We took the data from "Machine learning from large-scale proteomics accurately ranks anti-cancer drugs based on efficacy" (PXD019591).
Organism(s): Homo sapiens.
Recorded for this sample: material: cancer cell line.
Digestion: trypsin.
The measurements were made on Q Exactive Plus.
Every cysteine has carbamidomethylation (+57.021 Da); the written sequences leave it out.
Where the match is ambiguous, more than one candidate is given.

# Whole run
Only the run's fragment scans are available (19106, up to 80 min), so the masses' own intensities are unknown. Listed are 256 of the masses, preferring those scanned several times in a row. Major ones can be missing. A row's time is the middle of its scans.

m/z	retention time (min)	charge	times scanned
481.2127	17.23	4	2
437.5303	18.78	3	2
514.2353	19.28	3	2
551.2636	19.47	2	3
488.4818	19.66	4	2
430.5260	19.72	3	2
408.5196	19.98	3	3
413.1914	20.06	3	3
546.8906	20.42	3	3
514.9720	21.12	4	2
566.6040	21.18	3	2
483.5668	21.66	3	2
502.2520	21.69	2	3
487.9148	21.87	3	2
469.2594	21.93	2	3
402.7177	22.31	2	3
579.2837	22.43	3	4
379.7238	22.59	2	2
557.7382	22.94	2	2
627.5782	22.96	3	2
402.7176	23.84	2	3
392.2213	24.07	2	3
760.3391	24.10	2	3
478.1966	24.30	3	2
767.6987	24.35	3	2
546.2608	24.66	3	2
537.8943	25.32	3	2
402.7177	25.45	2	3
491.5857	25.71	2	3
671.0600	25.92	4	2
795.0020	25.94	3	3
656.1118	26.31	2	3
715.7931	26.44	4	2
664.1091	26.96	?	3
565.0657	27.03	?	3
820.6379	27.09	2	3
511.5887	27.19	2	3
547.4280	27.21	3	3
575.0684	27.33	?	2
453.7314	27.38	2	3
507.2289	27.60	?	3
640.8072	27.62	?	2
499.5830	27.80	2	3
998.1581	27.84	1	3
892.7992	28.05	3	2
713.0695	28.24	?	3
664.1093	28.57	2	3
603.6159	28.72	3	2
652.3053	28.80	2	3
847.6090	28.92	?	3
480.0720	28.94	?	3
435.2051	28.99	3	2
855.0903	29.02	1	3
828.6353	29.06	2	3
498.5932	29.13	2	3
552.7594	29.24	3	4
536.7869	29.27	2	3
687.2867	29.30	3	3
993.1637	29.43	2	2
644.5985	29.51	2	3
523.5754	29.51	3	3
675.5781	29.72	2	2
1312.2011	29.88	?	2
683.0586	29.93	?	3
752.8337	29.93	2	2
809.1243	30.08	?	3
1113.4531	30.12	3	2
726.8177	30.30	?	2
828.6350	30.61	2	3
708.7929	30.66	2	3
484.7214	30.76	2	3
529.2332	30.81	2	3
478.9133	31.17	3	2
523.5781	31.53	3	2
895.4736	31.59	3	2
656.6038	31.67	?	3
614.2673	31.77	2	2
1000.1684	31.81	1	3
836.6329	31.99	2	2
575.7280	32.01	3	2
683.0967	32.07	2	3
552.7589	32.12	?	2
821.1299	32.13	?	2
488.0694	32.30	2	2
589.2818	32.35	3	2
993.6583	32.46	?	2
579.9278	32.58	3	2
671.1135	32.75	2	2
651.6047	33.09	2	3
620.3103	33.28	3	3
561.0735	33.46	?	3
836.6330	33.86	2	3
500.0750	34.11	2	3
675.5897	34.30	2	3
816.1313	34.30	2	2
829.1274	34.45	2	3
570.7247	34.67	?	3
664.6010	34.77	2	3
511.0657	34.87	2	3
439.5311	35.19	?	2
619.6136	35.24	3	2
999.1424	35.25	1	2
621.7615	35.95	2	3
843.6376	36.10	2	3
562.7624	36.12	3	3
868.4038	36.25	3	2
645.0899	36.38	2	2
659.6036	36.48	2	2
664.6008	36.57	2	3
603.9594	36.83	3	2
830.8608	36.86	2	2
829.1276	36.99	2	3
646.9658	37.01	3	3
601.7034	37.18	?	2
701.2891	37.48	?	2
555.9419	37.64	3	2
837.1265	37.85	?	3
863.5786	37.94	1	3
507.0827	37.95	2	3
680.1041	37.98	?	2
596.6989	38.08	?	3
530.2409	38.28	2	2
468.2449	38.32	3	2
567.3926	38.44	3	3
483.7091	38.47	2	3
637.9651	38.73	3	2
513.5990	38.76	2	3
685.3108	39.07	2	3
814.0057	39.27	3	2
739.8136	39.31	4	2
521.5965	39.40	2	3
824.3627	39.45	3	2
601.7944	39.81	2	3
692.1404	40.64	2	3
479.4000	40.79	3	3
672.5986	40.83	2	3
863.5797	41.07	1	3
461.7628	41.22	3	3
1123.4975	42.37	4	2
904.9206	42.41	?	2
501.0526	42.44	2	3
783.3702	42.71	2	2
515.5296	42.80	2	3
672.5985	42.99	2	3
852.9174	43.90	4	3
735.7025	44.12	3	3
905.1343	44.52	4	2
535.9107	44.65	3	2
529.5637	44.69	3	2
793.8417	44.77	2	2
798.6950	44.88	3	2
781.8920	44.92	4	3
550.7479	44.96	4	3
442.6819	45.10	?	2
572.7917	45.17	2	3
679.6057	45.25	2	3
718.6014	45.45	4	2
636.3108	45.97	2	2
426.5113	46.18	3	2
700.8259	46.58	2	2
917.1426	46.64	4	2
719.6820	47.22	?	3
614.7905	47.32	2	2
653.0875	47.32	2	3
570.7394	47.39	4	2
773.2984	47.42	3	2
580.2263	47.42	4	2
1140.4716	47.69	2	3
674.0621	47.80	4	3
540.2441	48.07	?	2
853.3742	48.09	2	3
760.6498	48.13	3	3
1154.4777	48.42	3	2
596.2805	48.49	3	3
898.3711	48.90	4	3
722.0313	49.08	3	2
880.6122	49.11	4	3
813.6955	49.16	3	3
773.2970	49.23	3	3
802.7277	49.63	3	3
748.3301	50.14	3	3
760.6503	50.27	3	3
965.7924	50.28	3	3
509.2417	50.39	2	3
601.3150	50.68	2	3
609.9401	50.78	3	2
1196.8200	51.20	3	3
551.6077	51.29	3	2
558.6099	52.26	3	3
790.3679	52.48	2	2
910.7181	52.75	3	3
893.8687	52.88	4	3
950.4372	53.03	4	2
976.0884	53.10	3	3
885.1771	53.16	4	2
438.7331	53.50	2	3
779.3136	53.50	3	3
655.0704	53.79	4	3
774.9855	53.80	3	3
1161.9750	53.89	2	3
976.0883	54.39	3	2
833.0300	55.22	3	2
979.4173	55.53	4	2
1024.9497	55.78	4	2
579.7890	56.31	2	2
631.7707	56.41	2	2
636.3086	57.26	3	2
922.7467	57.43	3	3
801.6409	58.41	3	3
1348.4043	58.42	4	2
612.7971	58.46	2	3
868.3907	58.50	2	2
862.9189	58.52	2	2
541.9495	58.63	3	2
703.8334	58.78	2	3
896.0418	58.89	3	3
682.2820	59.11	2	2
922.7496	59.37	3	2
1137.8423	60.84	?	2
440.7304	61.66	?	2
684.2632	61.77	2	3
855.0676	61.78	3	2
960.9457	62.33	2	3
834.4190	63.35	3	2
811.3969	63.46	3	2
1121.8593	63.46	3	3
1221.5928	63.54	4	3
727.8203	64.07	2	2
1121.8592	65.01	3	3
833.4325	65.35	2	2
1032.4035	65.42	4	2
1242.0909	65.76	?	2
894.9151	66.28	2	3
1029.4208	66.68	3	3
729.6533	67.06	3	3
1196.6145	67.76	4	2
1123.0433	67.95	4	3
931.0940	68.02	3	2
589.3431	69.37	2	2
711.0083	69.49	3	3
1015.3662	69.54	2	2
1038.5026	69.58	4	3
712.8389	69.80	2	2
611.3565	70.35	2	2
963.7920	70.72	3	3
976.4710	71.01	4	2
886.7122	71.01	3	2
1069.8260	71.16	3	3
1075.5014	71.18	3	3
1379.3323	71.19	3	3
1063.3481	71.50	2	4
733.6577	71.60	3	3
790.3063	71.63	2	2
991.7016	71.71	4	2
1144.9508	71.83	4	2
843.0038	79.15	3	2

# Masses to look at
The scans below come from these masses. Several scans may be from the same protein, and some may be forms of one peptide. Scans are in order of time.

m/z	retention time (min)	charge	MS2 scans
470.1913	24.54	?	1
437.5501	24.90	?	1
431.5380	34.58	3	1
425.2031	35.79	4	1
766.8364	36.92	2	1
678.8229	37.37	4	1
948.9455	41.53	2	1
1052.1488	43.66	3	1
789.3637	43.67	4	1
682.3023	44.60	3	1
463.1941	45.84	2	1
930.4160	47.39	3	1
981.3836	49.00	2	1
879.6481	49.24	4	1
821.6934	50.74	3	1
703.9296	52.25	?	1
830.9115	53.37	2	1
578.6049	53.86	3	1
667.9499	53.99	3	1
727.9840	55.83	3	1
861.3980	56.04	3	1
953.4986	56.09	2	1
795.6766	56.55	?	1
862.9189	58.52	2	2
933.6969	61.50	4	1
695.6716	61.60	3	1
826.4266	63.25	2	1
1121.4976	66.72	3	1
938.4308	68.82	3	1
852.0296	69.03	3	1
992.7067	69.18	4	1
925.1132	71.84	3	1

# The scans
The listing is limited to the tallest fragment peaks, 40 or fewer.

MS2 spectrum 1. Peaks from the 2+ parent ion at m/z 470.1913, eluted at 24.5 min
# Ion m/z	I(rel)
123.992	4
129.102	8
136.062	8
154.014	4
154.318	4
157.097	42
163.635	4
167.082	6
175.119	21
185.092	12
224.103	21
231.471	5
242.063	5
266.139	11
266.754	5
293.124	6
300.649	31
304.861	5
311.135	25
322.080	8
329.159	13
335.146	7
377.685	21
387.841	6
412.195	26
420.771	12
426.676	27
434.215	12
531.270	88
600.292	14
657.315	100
Rank 1: SPGS[+79.9663]PVCR [99%]
Marked peaks:
157.097	a2
167.082	b2-H2O
175.119	y1
185.092	b2
224.103	b3-H2O
266.139	y4^2+
300.649	y5-H3PO4^2+
311.135	b4-H3PO4
322.080	internal PGS[+79.9663]
329.159	y6-H3PO4^2+
335.146	y2
377.685	y7-H3PO4^2+
426.676	y7^2+
434.215	y3
531.270	y4
600.292	y5-H3PO4
657.315	y6-H3PO4

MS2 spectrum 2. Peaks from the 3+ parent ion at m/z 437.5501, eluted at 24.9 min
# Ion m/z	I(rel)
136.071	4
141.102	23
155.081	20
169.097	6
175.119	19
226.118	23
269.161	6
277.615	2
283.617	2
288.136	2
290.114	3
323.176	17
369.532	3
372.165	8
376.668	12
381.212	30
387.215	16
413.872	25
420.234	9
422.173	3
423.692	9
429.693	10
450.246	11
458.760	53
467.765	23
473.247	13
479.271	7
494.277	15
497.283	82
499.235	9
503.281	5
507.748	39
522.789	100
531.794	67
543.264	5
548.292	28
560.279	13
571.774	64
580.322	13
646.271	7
Rank 1: APGAPPRS[+79.9663]PPQR [90%]
Marked peaks:
141.102	a2
155.081	internal PG
169.097	b2
175.119	y1
226.118	b3
413.872	y11^3+
458.760	y8-H3PO4^2+
473.247	b6-H2O
479.271	y4-H2O
494.277	y9-H3PO4^2+
497.283	y4
499.235	y8-NH3^2+
507.748	y8^2+
522.789	y10-H3PO4^2+
543.264	y9^2+
571.774	y10^2+
646.271	y5-H2O

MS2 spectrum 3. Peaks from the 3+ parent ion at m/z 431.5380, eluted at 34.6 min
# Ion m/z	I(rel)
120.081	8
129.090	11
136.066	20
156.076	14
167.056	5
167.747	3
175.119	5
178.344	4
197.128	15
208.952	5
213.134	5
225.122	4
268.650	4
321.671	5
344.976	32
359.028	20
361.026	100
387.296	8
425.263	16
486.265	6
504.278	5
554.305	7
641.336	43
Rank 1: QLSS[+79.9663]GVSEIRH [45%]; or QLS[+79.9663]SGVSEIRH [40%]
Too few site-determining ions to place the modification firmly.
Marked peaks (best match):
156.076	y1
213.134	y3^2+
225.122	b2-NH3
268.650	y4-H2O^2+
425.263	y3
486.265	internal SEIR
554.305	y4
641.336	y5

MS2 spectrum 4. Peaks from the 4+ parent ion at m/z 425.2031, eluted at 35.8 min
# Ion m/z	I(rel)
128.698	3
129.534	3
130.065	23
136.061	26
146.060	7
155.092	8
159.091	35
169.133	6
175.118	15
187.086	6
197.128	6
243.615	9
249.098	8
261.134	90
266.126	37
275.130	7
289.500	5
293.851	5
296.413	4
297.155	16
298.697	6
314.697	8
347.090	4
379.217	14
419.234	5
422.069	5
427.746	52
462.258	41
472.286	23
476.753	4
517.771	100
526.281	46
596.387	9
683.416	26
Rank 1: HQPWQS[+79.9663]PERPLSR [99%]
Marked peaks:
159.091	immonium W
175.118	y1
249.098	b2-NH3
266.126	b2
275.130	b4^2+
314.697	y5^2+
379.217	y6^2+
419.234	y7-NH3^2+
427.746	y7^2+
462.258	y8-H3PO4^2+
472.286	y4
526.281	y9-H3PO4^2+

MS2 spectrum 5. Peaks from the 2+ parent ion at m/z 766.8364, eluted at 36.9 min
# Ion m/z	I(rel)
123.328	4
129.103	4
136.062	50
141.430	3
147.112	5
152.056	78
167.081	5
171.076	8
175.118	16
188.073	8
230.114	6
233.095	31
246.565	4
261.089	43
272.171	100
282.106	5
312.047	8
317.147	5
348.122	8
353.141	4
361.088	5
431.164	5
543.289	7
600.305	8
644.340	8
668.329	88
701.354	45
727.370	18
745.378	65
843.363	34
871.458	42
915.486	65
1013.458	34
Rank 1: MESTAGITTTTS[+79.9663]PR [85%]; or MESTAGITTT[+79.9663]TSPR [10%]
Too few site-determining ions to place the modification firmly.
Marked peaks (best match):
175.118	y1
230.114	internal TAG
233.095	a2
261.089	b2
272.171	y2
317.147	internal STAG
348.122	b3
543.289	y5-H3PO4
644.340	y6-H3PO4
745.378	y7-H3PO4
843.363	y7
915.486	y9-H3PO4
1013.458	y9

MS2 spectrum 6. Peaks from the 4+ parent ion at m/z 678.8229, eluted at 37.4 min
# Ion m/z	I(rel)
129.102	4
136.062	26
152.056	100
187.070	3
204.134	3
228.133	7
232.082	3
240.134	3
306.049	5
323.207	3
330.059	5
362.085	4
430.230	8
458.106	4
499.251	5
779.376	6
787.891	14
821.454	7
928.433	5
Rank 1: ALAPADLM[+15.9949]EHHSGSQGPLLT[+79.9663]TGDLGK [20%]; or ALAPADLM[+15.9949]EHHSGSQGPLLTT[+79.9663]GDLGK [15%]; or ALAPADLM[+15.9949]EHHSGS[+79.9663]QGPLLTTGDLGK [15%]; or ALAPADLM[+15.9949]EHHS[+79.9663]GSQGPLLTTGDLGK [10%]
Too few site-determining ions to place the modification firmly.
Marked peaks (best match):
129.102	y1-H2O
204.134	y2
499.251	y9^2+
928.433	b9

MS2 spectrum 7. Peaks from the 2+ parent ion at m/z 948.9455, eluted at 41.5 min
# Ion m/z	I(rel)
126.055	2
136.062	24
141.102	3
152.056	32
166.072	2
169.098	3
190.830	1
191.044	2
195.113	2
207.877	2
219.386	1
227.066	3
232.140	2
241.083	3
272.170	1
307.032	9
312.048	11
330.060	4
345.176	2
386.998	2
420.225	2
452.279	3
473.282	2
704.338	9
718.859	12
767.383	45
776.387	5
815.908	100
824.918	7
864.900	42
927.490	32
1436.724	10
Rank 1: no reliable match

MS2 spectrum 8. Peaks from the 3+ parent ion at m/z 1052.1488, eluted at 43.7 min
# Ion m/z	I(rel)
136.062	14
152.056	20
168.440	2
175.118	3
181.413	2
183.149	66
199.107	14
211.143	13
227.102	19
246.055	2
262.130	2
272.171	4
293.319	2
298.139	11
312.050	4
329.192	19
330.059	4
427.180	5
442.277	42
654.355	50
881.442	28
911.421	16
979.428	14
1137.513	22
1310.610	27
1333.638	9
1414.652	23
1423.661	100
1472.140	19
Rank 1: PIPEAEEAQRPEPVGTSSNADSAS[+79.9663]PDLGPR [80%]; or PIPEAEEAQRPEPVGTSSNADS[+79.9663]ASPDLGPR [10%]
Too few site-determining ions to place the modification firmly.
Marked peaks (best match):
175.118	y1
183.149	a2
199.107	internal PE-CO
211.143	b2
227.102	internal PE
272.171	y2
298.139	internal PEA
329.192	y3
427.180	internal PEAE
442.277	y4
654.355	y6
881.442	y9-H3PO4
979.428	y9
1310.610	y26-H3PO4^2+
1423.661	y28-H3PO4^2+

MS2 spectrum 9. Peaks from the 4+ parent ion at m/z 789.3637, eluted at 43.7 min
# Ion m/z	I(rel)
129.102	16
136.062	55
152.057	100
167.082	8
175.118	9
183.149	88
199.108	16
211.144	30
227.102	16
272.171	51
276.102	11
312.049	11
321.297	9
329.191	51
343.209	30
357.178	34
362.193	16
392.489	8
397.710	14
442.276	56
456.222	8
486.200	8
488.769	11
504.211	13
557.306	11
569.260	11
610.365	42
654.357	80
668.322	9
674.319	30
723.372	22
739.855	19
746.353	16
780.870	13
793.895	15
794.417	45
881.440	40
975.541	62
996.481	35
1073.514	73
Rank 1: PIPEAEEAQRPEPVGTSSNADSAS[+79.9663]PDLGPR [90%]
Marked peaks:
175.118	y1
183.149	a2
199.108	internal PE-CO
211.144	b2
227.102	internal PE
272.171	y2
329.191	y3
362.193	y7-H3PO4^2+
397.710	y8-H3PO4^2+
442.276	y4
557.306	y5
654.357	y6
674.319	b12^2+
723.372	y7-H3PO4
794.417	y8-H3PO4
881.440	y9-H3PO4
996.481	y10-H3PO4

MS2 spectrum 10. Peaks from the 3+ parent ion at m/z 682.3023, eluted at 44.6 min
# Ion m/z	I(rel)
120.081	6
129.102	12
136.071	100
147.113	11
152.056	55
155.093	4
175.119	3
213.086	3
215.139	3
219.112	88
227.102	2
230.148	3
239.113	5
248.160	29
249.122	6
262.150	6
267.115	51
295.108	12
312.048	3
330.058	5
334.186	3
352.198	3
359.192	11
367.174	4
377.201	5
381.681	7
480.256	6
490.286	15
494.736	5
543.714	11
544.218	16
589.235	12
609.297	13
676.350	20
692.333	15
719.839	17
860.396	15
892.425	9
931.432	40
Rank 1: YMLTHQELAS[+79.9663]DGEIETK [99%]
Marked peaks:
129.102	y1-H2O
147.113	y1
230.148	y2-H2O
248.160	y2
267.115	a2
295.108	b2
334.186	internal LTH-H2O
352.198	internal LTH
359.192	y3-H2O
367.174	internal THQ
377.201	y3
480.256	internal LTHQ
490.286	y4
676.350	y6
719.839	y13-H3PO4^2+
860.396	y8-H3PO4
892.425	y16-H3PO4^2+
931.432	y9-H3PO4

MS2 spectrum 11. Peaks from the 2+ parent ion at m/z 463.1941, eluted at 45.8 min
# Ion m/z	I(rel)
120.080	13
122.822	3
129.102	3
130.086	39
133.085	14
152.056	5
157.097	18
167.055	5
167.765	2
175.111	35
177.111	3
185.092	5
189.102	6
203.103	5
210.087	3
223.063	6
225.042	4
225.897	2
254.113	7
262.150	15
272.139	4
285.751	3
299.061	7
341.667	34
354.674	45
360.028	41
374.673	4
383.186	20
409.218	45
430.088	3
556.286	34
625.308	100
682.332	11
Rank 1: TTS[+79.9663]FFSR [95%]
Marked peaks:
120.080	immonium F
185.092	b2-H2O
203.103	b2
262.150	y2
409.218	y3
556.286	y4
625.308	y5-H3PO4

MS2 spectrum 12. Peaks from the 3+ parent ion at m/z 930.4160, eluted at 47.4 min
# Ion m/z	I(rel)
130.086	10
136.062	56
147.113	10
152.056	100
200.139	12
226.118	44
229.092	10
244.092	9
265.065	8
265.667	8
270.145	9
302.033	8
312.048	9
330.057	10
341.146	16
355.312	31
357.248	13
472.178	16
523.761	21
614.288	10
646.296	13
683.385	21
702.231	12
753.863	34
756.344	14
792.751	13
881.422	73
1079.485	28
Rank 1: NNDQPQSANANEPQDSTVNLQS[+79.9663]PLK [60%]
Marked peaks:
130.086	y1-NH3
147.113	y1
229.092	b2
357.248	y3
472.178	b4
753.863	y13^2+

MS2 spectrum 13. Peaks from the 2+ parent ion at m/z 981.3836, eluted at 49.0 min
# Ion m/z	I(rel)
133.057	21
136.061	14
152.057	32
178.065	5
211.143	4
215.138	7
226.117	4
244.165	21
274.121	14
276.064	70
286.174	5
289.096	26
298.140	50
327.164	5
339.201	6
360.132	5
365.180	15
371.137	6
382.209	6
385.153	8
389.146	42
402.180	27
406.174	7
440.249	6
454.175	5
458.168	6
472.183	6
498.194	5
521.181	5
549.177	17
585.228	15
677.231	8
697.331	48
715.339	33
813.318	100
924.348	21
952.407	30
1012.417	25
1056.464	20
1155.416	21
Rank 1: DCLCQLCAQPMSSS[+79.9663]PK [85%]; or DCLCQLCAQPMSS[+79.9663]SPK [10%]
Too few site-determining ions to place the modification firmly.
Marked peaks (best match):
226.117	internal QP
244.165	y2
274.121	internal CL
276.064	b2
289.096	internal CQ
360.132	internal CAQ
371.137	b3-H2O
389.146	b3
402.180	internal LCQ
498.194	y4
521.181	a4
549.177	b4
585.228	y5
677.231	b5
715.339	y7-H3PO4
813.318	y7
924.348	y8-NH3
1012.417	y9
1155.416	y10-NH3

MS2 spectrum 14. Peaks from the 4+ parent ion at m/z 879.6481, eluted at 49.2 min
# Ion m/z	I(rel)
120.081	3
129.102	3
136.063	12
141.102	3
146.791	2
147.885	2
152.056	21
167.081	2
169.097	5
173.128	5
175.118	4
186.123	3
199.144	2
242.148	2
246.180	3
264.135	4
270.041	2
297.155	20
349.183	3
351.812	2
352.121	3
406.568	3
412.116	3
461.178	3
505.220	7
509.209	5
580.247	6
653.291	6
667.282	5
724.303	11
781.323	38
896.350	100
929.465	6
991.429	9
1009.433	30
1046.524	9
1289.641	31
Rank 1: VTPTEEHVEGPLPS[+79.9663]PVTNGTSPAQLN[+0.9840]GGSACSSR as its M+1 isotope [90%]
Marked peaks:
141.102	internal PA-CO
169.097	internal PA
173.128	a2
175.118	y1
242.148	internal QL
297.155	internal PAQ
349.183	y3
461.178	internal PS[+79.9663]PV
505.220	y10^2+
509.209	y4
580.247	y5
653.291	y13^2+
667.282	y6
724.303	y7
781.323	y8
896.350	y9
991.429	y10-H2O
1009.433	y10
1289.641	b12

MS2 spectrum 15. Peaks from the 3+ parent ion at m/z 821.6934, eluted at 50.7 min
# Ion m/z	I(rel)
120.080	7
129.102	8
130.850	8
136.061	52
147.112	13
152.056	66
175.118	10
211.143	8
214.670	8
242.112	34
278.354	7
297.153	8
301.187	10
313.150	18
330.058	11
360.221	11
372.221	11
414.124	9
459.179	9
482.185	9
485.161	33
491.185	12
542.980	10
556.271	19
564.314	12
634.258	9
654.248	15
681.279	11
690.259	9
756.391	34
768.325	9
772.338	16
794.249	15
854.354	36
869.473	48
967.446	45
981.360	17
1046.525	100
Rank 1: KECSEAM[+15.9949]EVETSVISIDS[+79.9663]PQK [90%]
Marked peaks:
129.102	y1-H2O
147.112	y1
372.221	y3
482.185	b8-H2O^2+
491.185	b8^2+
556.271	y5-H3PO4
654.248	y5
756.391	y7-H3PO4
854.354	y7
869.473	y8-H3PO4
967.446	y8
981.360	b8

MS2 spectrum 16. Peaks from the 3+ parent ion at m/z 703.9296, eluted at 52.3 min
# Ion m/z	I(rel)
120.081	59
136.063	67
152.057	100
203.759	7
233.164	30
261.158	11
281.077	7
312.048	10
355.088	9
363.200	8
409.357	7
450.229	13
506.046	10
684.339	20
Rank 1: IFFDT[+79.9663]DDDDDM[+15.9949]PHSTSR [90%]
Marked peaks:
120.081	immonium F
233.164	a2
261.158	b2
363.200	y3
450.229	y4
684.339	y6

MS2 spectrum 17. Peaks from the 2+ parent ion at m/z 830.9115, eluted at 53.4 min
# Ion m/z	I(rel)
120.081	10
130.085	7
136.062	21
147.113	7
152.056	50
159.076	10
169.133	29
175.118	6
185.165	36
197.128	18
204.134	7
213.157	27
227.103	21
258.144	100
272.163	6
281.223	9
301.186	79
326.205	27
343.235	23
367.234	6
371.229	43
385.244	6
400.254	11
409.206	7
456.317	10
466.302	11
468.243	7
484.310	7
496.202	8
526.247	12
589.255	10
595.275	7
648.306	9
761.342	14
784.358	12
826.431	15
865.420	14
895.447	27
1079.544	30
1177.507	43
Rank 1: TGVLLPSS[+79.9663]PEAEVPGK [95%]
Marked peaks:
130.085	y1-NH3
147.113	y1
159.076	b2
169.133	internal VP-CO
185.165	internal VL-CO
197.128	internal VP
204.134	y2
213.157	internal VL
227.103	internal PE
258.144	b3
301.186	y3
343.235	a4
371.229	b4
400.254	y4
456.317	a5
466.302	b5-H2O
484.310	b5
526.247	internal PEAEV
589.255	y11^2+
826.431	y8
895.447	y9-H3PO4
1079.544	y11-H3PO4
1177.507	y11

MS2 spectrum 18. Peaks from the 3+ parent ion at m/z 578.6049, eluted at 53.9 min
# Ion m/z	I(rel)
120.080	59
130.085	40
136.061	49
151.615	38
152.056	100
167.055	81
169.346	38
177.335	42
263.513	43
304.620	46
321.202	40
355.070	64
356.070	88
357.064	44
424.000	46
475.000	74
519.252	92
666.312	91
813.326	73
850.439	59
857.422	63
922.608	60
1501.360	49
Rank 1: RVS[+79.9663]FNEAALFEQSR [90%]
Marked peaks:
120.080	b2-NH3^2+
519.252	y4
666.312	y5
813.326	b6
850.439	y7
857.422	b8-H3PO4

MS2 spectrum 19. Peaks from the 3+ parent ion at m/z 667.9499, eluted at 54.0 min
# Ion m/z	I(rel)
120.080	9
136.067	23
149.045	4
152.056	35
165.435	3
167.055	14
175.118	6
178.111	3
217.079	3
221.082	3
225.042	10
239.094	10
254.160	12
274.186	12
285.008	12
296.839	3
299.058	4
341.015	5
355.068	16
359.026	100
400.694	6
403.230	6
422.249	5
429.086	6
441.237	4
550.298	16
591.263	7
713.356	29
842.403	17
Rank 1: RPS[+79.9663]VASSVS[+79.9663]EEYFEVR [45%]; or RPS[+79.9663]VASS[+79.9663]VSEEYFEVR [30%]; or RPS[+79.9663]VAS[+79.9663]SVSEEYFEVR [20%]
Too few site-determining ions to place the modification firmly.
Marked peaks (best match):
120.080	immonium F
175.118	y1
254.160	b2
274.186	y2
403.230	y3
422.249	b4-H3PO4
550.298	y4
591.263	b5
713.356	y5
842.403	y6

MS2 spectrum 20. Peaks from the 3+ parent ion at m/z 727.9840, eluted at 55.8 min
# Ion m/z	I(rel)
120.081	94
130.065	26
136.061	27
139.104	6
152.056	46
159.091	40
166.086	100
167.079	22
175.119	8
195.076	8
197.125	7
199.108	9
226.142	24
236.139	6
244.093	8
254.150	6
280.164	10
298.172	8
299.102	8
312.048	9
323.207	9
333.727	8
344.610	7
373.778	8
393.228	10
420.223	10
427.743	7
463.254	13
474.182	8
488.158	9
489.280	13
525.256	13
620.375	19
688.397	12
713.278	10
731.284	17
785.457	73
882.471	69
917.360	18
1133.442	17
Rank 1: DKDDQEWESPS[+79.9663]PPKPTVF [98%]
Marked peaks:
120.081	immonium F
159.091	immonium W
166.086	y1
199.108	internal PT
244.093	internal DQ
323.207	internal PPK
393.228	y7^2+
427.743	y8-H3PO4^2+
463.254	y4
474.182	b4
488.158	internal DDQE
525.256	y9^2+
620.375	internal PPKPTV
688.397	y6
713.278	b6-H2O
731.284	b6
785.457	y7
917.360	b7
1133.442	b9

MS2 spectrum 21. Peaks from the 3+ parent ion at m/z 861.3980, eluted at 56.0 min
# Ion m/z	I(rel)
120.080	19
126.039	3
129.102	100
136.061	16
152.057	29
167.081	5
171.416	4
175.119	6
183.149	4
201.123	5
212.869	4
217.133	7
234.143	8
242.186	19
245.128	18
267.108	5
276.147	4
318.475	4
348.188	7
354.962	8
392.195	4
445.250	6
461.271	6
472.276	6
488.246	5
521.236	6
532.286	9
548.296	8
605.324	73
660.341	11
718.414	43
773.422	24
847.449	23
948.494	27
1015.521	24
Rank 1: LKPFFEGMSQSS[+79.9663]SQTEIGSLNSK [25%]; or LKPFFEGMSQS[+79.9663]SSQTEIGSLNSK [25%]; or LKPFFEGMS[+79.9663]QSSSQTEIGSLNSK [20%]; or LKPFFEGMSQSSS[+79.9663]QTEIGSLNSK [20%]
Too few site-determining ions to place the modification firmly.
Marked peaks (best match):
120.080	immonium F
129.102	y1-H2O
201.123	internal SL
217.133	internal PF-CO
234.143	y2
242.186	b2
245.128	internal PF
348.188	y3
392.195	internal PFF
461.271	y4
521.236	internal PFFE
548.296	y5
605.324	y6
718.414	y7
847.449	y8
948.494	y9

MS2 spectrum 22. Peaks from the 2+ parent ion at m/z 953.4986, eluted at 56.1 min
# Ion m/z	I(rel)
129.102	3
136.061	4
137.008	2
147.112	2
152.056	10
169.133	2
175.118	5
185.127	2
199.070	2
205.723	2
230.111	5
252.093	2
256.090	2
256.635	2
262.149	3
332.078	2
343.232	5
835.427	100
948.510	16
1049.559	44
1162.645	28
Rank 1: LATQSNEITIPVTFESR [90%]
Marked peaks:
175.118	y1
185.127	b2
230.111	internal TQ
262.149	y2
835.427	y7
948.510	y8
1049.559	y9
1162.645	y10

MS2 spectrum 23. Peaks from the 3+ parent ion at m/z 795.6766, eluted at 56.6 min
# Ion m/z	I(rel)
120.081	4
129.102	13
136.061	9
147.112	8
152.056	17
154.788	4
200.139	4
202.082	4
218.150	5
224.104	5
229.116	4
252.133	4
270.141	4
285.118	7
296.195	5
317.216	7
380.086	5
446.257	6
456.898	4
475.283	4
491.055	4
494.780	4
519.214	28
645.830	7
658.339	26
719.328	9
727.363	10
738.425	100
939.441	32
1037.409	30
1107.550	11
Rank 1: NSTLSDSGMIDNLPDS[+79.9663]PDEVAK [90%]
Marked peaks:
129.102	y1-H2O
147.112	y1
200.139	y2-H2O
202.082	b2
218.150	y2
229.116	internal ID
285.118	b3-H2O
317.216	y3
380.086	internal PDS[+79.9663]
446.257	y4
519.214	y9^2+
658.339	y6
727.363	y7-H3PO4
939.441	y9-H3PO4
1037.409	y9

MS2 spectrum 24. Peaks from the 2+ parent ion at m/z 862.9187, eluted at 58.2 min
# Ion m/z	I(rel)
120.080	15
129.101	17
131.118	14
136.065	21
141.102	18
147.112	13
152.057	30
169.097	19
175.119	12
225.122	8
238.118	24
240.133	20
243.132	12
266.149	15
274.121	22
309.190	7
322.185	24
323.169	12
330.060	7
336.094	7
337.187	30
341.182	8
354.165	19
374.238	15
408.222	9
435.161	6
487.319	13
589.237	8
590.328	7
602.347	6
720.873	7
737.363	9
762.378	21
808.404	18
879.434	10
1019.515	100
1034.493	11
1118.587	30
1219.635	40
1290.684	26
Rank 1: APS[+79.9663]VATVGSICDLNLK [99%]
Marked peaks:
129.101	y1-H2O
141.102	a2
147.112	y1
169.097	b2
238.118	b3-H3PO4
274.121	internal IC
336.094	b3
337.187	b4-H3PO4
374.238	y3
408.222	b5-H3PO4
435.161	b4
487.319	y4
589.237	b6-H2O
602.347	y5
762.378	y6
1019.515	y9
1118.587	y10
1219.635	y11
1290.684	y12

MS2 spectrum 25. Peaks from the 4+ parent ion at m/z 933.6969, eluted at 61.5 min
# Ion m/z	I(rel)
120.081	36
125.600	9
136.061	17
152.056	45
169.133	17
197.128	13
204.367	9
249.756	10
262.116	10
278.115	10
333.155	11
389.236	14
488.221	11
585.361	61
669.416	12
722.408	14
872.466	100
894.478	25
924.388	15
Rank 1: GAGFNQNNGAGSENFGLGVVPVSAS[+79.9663]PSSVEVHPVLEK [35%]; or GAGFNQNNGAGSENFGLGVVPVSASPSS[+79.9663]VEVHPVLEK [10%]; or GAGFNQNNGAGSENFGLGVVPVSASPS[+79.9663]SVEVHPVLEK [5%]; or GAGFNQNNGAGSENFGLGVVPVS[+79.9663]ASPSSVEVHPVLEK [5%]
Too few site-determining ions to place the modification firmly.
Marked peaks (best match):
120.081	immonium F
169.133	internal VP-CO
197.128	internal VP
333.155	b4
389.236	y3
585.361	y5
722.408	y6
872.466	y17-H3PO4^2+

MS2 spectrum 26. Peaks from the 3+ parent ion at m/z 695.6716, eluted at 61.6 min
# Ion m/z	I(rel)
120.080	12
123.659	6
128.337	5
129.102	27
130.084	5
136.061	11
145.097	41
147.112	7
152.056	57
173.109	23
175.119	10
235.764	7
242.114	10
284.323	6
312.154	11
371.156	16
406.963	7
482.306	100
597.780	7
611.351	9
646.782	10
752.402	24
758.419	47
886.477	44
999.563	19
Rank 1: TAS[+79.9663]EINFDKLQFEPPLR [55%]; or T[+79.9663]ASEINFDKLQFEPPLR [40%]
Too few site-determining ions to place the modification firmly.
Marked peaks (best match):
120.080	immonium F
145.097	a2
175.119	y1
242.114	b3-H3PO4
371.156	b4-H3PO4
482.306	y4
611.351	y5
752.402	y12^2+
758.419	y6
886.477	y7
999.563	y8

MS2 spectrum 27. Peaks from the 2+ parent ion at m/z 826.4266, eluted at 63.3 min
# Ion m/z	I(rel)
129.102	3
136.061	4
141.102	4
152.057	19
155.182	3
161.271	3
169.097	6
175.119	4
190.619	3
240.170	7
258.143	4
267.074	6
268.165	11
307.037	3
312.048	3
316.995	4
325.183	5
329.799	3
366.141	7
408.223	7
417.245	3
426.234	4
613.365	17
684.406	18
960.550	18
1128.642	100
Rank 1: S[+79.9663]VVGTPAYLAPEVLR [99%]
Marked peaks:
169.097	b2-H3PO4
175.119	y1
258.143	internal VGT
267.074	b2
268.165	b3-H3PO4
325.183	b4-H3PO4
366.141	b3
426.234	b5-H3PO4
613.365	y5
684.406	y6
960.550	y8
1128.642	y10

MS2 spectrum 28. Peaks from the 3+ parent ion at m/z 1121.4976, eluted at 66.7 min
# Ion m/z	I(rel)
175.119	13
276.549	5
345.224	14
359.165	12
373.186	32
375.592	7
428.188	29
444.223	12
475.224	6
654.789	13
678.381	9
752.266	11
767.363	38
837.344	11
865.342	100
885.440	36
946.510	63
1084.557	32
Rank 1: RSDS[+79.9663]PEIPFQAAAGPSDGLDASS[+79.9663]PGNSFVGLR [65%]; or RSDS[+79.9663]PEIPFQAAAGPSDGLDAS[+79.9663]SPGNSFVGLR [10%]; or RSDS[+79.9663]PEIPFQAAAGPS[+79.9663]DGLDASSPGNSFVGLR [5%]
Too few site-determining ions to place the modification firmly.
Marked peaks (best match):
175.119	y1
345.224	y3
359.165	b3
373.186	internal PFQ
428.188	b4-H3PO4
444.223	internal PFQA
654.789	b11^2+
678.381	y6
752.266	b6
767.363	b7-H3PO4
837.344	a7
865.342	b7
946.510	y9

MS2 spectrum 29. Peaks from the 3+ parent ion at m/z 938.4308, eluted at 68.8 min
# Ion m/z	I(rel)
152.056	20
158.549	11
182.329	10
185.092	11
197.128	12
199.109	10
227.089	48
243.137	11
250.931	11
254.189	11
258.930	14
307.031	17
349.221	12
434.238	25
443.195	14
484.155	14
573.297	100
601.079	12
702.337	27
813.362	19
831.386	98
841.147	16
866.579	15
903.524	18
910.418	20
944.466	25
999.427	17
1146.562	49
Rank 1: PS[+79.9663]PLGPPCLPVMDPETTLEEPETAR [90%]
Marked peaks:
197.128	internal PV
434.238	b5-H3PO4
443.195	internal PVMD
573.297	y5
702.337	y6
813.362	y7-H2O
831.386	y7
944.466	y8
999.427	b9
1146.562	y10

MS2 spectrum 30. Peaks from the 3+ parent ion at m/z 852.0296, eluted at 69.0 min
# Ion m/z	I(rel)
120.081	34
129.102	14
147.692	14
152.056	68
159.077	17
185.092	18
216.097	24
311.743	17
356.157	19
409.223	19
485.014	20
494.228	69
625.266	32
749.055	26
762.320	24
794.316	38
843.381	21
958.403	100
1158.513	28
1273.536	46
Rank 1: ASSQVLSES[+79.9663]PSQDSLDAFMSEMK [50%]; or ASS[+79.9663]QVLSESPSQDSLDAFMSEMK [20%]; or ASSQVLS[+79.9663]ESPSQDSLDAFMSEMK [15%]
Too few site-determining ions to place the modification firmly.
Marked peaks (best match):
120.081	immonium F
129.102	y1-H2O
159.077	b2
185.092	internal PS
216.097	internal SQ
356.157	b4-H2O
494.228	y4
625.266	y5
843.381	y7
958.403	y8
1158.513	y10
1273.536	y11

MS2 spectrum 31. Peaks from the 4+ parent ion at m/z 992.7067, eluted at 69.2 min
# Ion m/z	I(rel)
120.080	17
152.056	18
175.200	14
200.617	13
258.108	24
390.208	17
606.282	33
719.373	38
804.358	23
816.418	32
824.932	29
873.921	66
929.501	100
Rank 1: LGDNGEAFFVQETDNDQEVIPMHLATS[+79.9663]PILSEGASR [50%]; or LGDNGEAFFVQETDNDQEVIPMHLAT[+79.9663]SPILSEGASR [5%]
Too few site-determining ions to place the modification firmly.
Marked peaks (best match):
120.080	immonium F
258.108	internal QE
390.208	y4
606.282	y6
719.373	y7
804.358	b8
824.932	y16-H3PO4^2+
873.921	y16^2+
929.501	y9

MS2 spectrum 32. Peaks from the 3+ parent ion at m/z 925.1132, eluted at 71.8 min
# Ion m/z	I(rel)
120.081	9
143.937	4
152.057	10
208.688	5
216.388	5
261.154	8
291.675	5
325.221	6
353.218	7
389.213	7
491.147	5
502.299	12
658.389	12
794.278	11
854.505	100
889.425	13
Rank 1: NSSSGVS[+79.9663]PLYSPVSFCGIPVGVLQNK [20%]; or NSSSGVSPLYS[+79.9663]PVSFCGIPVGVLQNK [20%]; or NSSSGVSPLYSPVS[+79.9663]FCGIPVGVLQNK [5%]
Too few site-determining ions to place the modification firmly.
Marked peaks (best match):
120.081	immonium F
261.154	y2
353.218	internal PVGV
389.213	y3
502.299	y4
658.389	y6
854.505	y8

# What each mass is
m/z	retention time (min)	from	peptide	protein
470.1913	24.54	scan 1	SPGS[+79.9663]PVCR	GLCCI1
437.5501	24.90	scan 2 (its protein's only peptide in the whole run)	APGAPPRS[+79.9663]PPQR	NHERF2 (rests on one peptide)
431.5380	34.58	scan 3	QLSS[+79.9663]GVSEIRH (site uncertain)	HSPB1
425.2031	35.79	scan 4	HQPWQS[+79.9663]PERPLSR	ELAC2
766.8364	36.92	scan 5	MESTAGITTTTS[+79.9663]PR (site uncertain)	RB1CC1
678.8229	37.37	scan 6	ALAPADLM[+15.9949]EHHSGSQGPLLT[+79.9663]TGDLGK (only a guess)	MED1, if the peptide is right
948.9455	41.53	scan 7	unassigned	-
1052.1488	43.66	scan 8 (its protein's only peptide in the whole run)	PIPEAEEAQRPEPVGTSSNADSAS[+79.9663]PDLGPR (site uncertain)	EPS8L1 (rests on one peptide)
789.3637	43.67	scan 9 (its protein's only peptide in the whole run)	PIPEAEEAQRPEPVGTSSNADSAS[+79.9663]PDLGPR	EPS8L1 (rests on one peptide)
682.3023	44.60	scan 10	YMLTHQELAS[+79.9663]DGEIETK	KIF23
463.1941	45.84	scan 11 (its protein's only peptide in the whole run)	TTS[+79.9663]FFSR	FRMD8 (rests on one peptide)
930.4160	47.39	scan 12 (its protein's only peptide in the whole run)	NNDQPQSANANEPQDSTVNLQS[+79.9663]PLK (uncertain)	ZEB1, if the peptide is right (rests on one peptide)
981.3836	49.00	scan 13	DCLCQLCAQPMSSS[+79.9663]PK (site uncertain)	ABLIM1
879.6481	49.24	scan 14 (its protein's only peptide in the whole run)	VTPTEEHVEGPLPS[+79.9663]PVTNGTSPAQLN[+0.9840]GGSACSSR as its M+1 isotope	NHERF2 (or a close relative) (rests on one peptide)
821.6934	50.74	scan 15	KECSEAM[+15.9949]EVETSVISIDS[+79.9663]PQK	TP53BP1
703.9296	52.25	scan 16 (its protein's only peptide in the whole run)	IFFDT[+79.9663]DDDDDM[+15.9949]PHSTSR	PJA1 (rests on one peptide)
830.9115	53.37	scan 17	TGVLLPSS[+79.9663]PEAEVPGK	NUAK1
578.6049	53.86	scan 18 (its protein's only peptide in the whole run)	RVS[+79.9663]FNEAALFEQSR	CBARP (rests on one peptide)
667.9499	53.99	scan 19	RPS[+79.9663]VASSVS[+79.9663]EEYFEVR (site uncertain)	FAM83G
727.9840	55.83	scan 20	DKDDQEWESPS[+79.9663]PPKPTVF	DAP
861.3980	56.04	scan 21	LKPFFEGMSQSS[+79.9663]SQTEIGSLNSK (site uncertain)	PACS1
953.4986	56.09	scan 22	LATQSNEITIPVTFESR	HSPB1
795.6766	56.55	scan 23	NSTLSDSGMIDNLPDS[+79.9663]PDEVAK	SH3BP4
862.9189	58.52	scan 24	APS[+79.9663]VATVGSICDLNLK	FLNB
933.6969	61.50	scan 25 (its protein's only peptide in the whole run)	GAGFNQNNGAGSENFGLGVVPVSAS[+79.9663]PSSVEVHPVLEK (only a guess)	YTHDF3, if the peptide is right (rests on one peptide)
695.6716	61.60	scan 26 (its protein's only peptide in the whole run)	TAS[+79.9663]EINFDKLQFEPPLR (site uncertain)	MAP4K5 (rests on one peptide)
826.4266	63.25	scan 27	S[+79.9663]VVGTPAYLAPEVLR	PRKD1 (or a close relative)
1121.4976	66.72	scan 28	RSDS[+79.9663]PEIPFQAAAGPSDGLDASS[+79.9663]PGNSFVGLR (site uncertain)	TP53BP1
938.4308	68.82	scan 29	PS[+79.9663]PLGPPCLPVMDPETTLEEPETAR	ZNF446
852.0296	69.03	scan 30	ASSQVLSES[+79.9663]PSQDSLDAFMSEMK (site uncertain)	SLC4A1AP
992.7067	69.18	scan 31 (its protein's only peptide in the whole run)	LGDNGEAFFVQETDNDQEVIPMHLATS[+79.9663]PILSEGASR (uncertain)	LPIN1, if the peptide is right (rests on one peptide)
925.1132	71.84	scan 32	NSSSGVS[+79.9663]PLYSPVSFCGIPVGVLQNK (only a guess)	WDR11, if the peptide is right

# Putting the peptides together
- Scans 2 and 14: 2 peptides of Isoform 3 of Na(+)/H(+) exchange regulatory cofactor NHE-RF2 (NHERF2, Q15599-3). These scans cover residues 13-24 and 130-163 of its 226 residues. 1 of the peptides could also come from a close relative.
- Scans 3 and 22: 2 peptides of Heat shock protein beta-1 (HSPB1, P04792). These scans cover residues 80-90 and 172-188 of its 205 residues.
- Scans 15 and 28: 2 peptides of TP53-binding protein 1 (TP53BP1, Q12888). These scans cover residues 710-730 and 1459-1490 of its 1972 residues.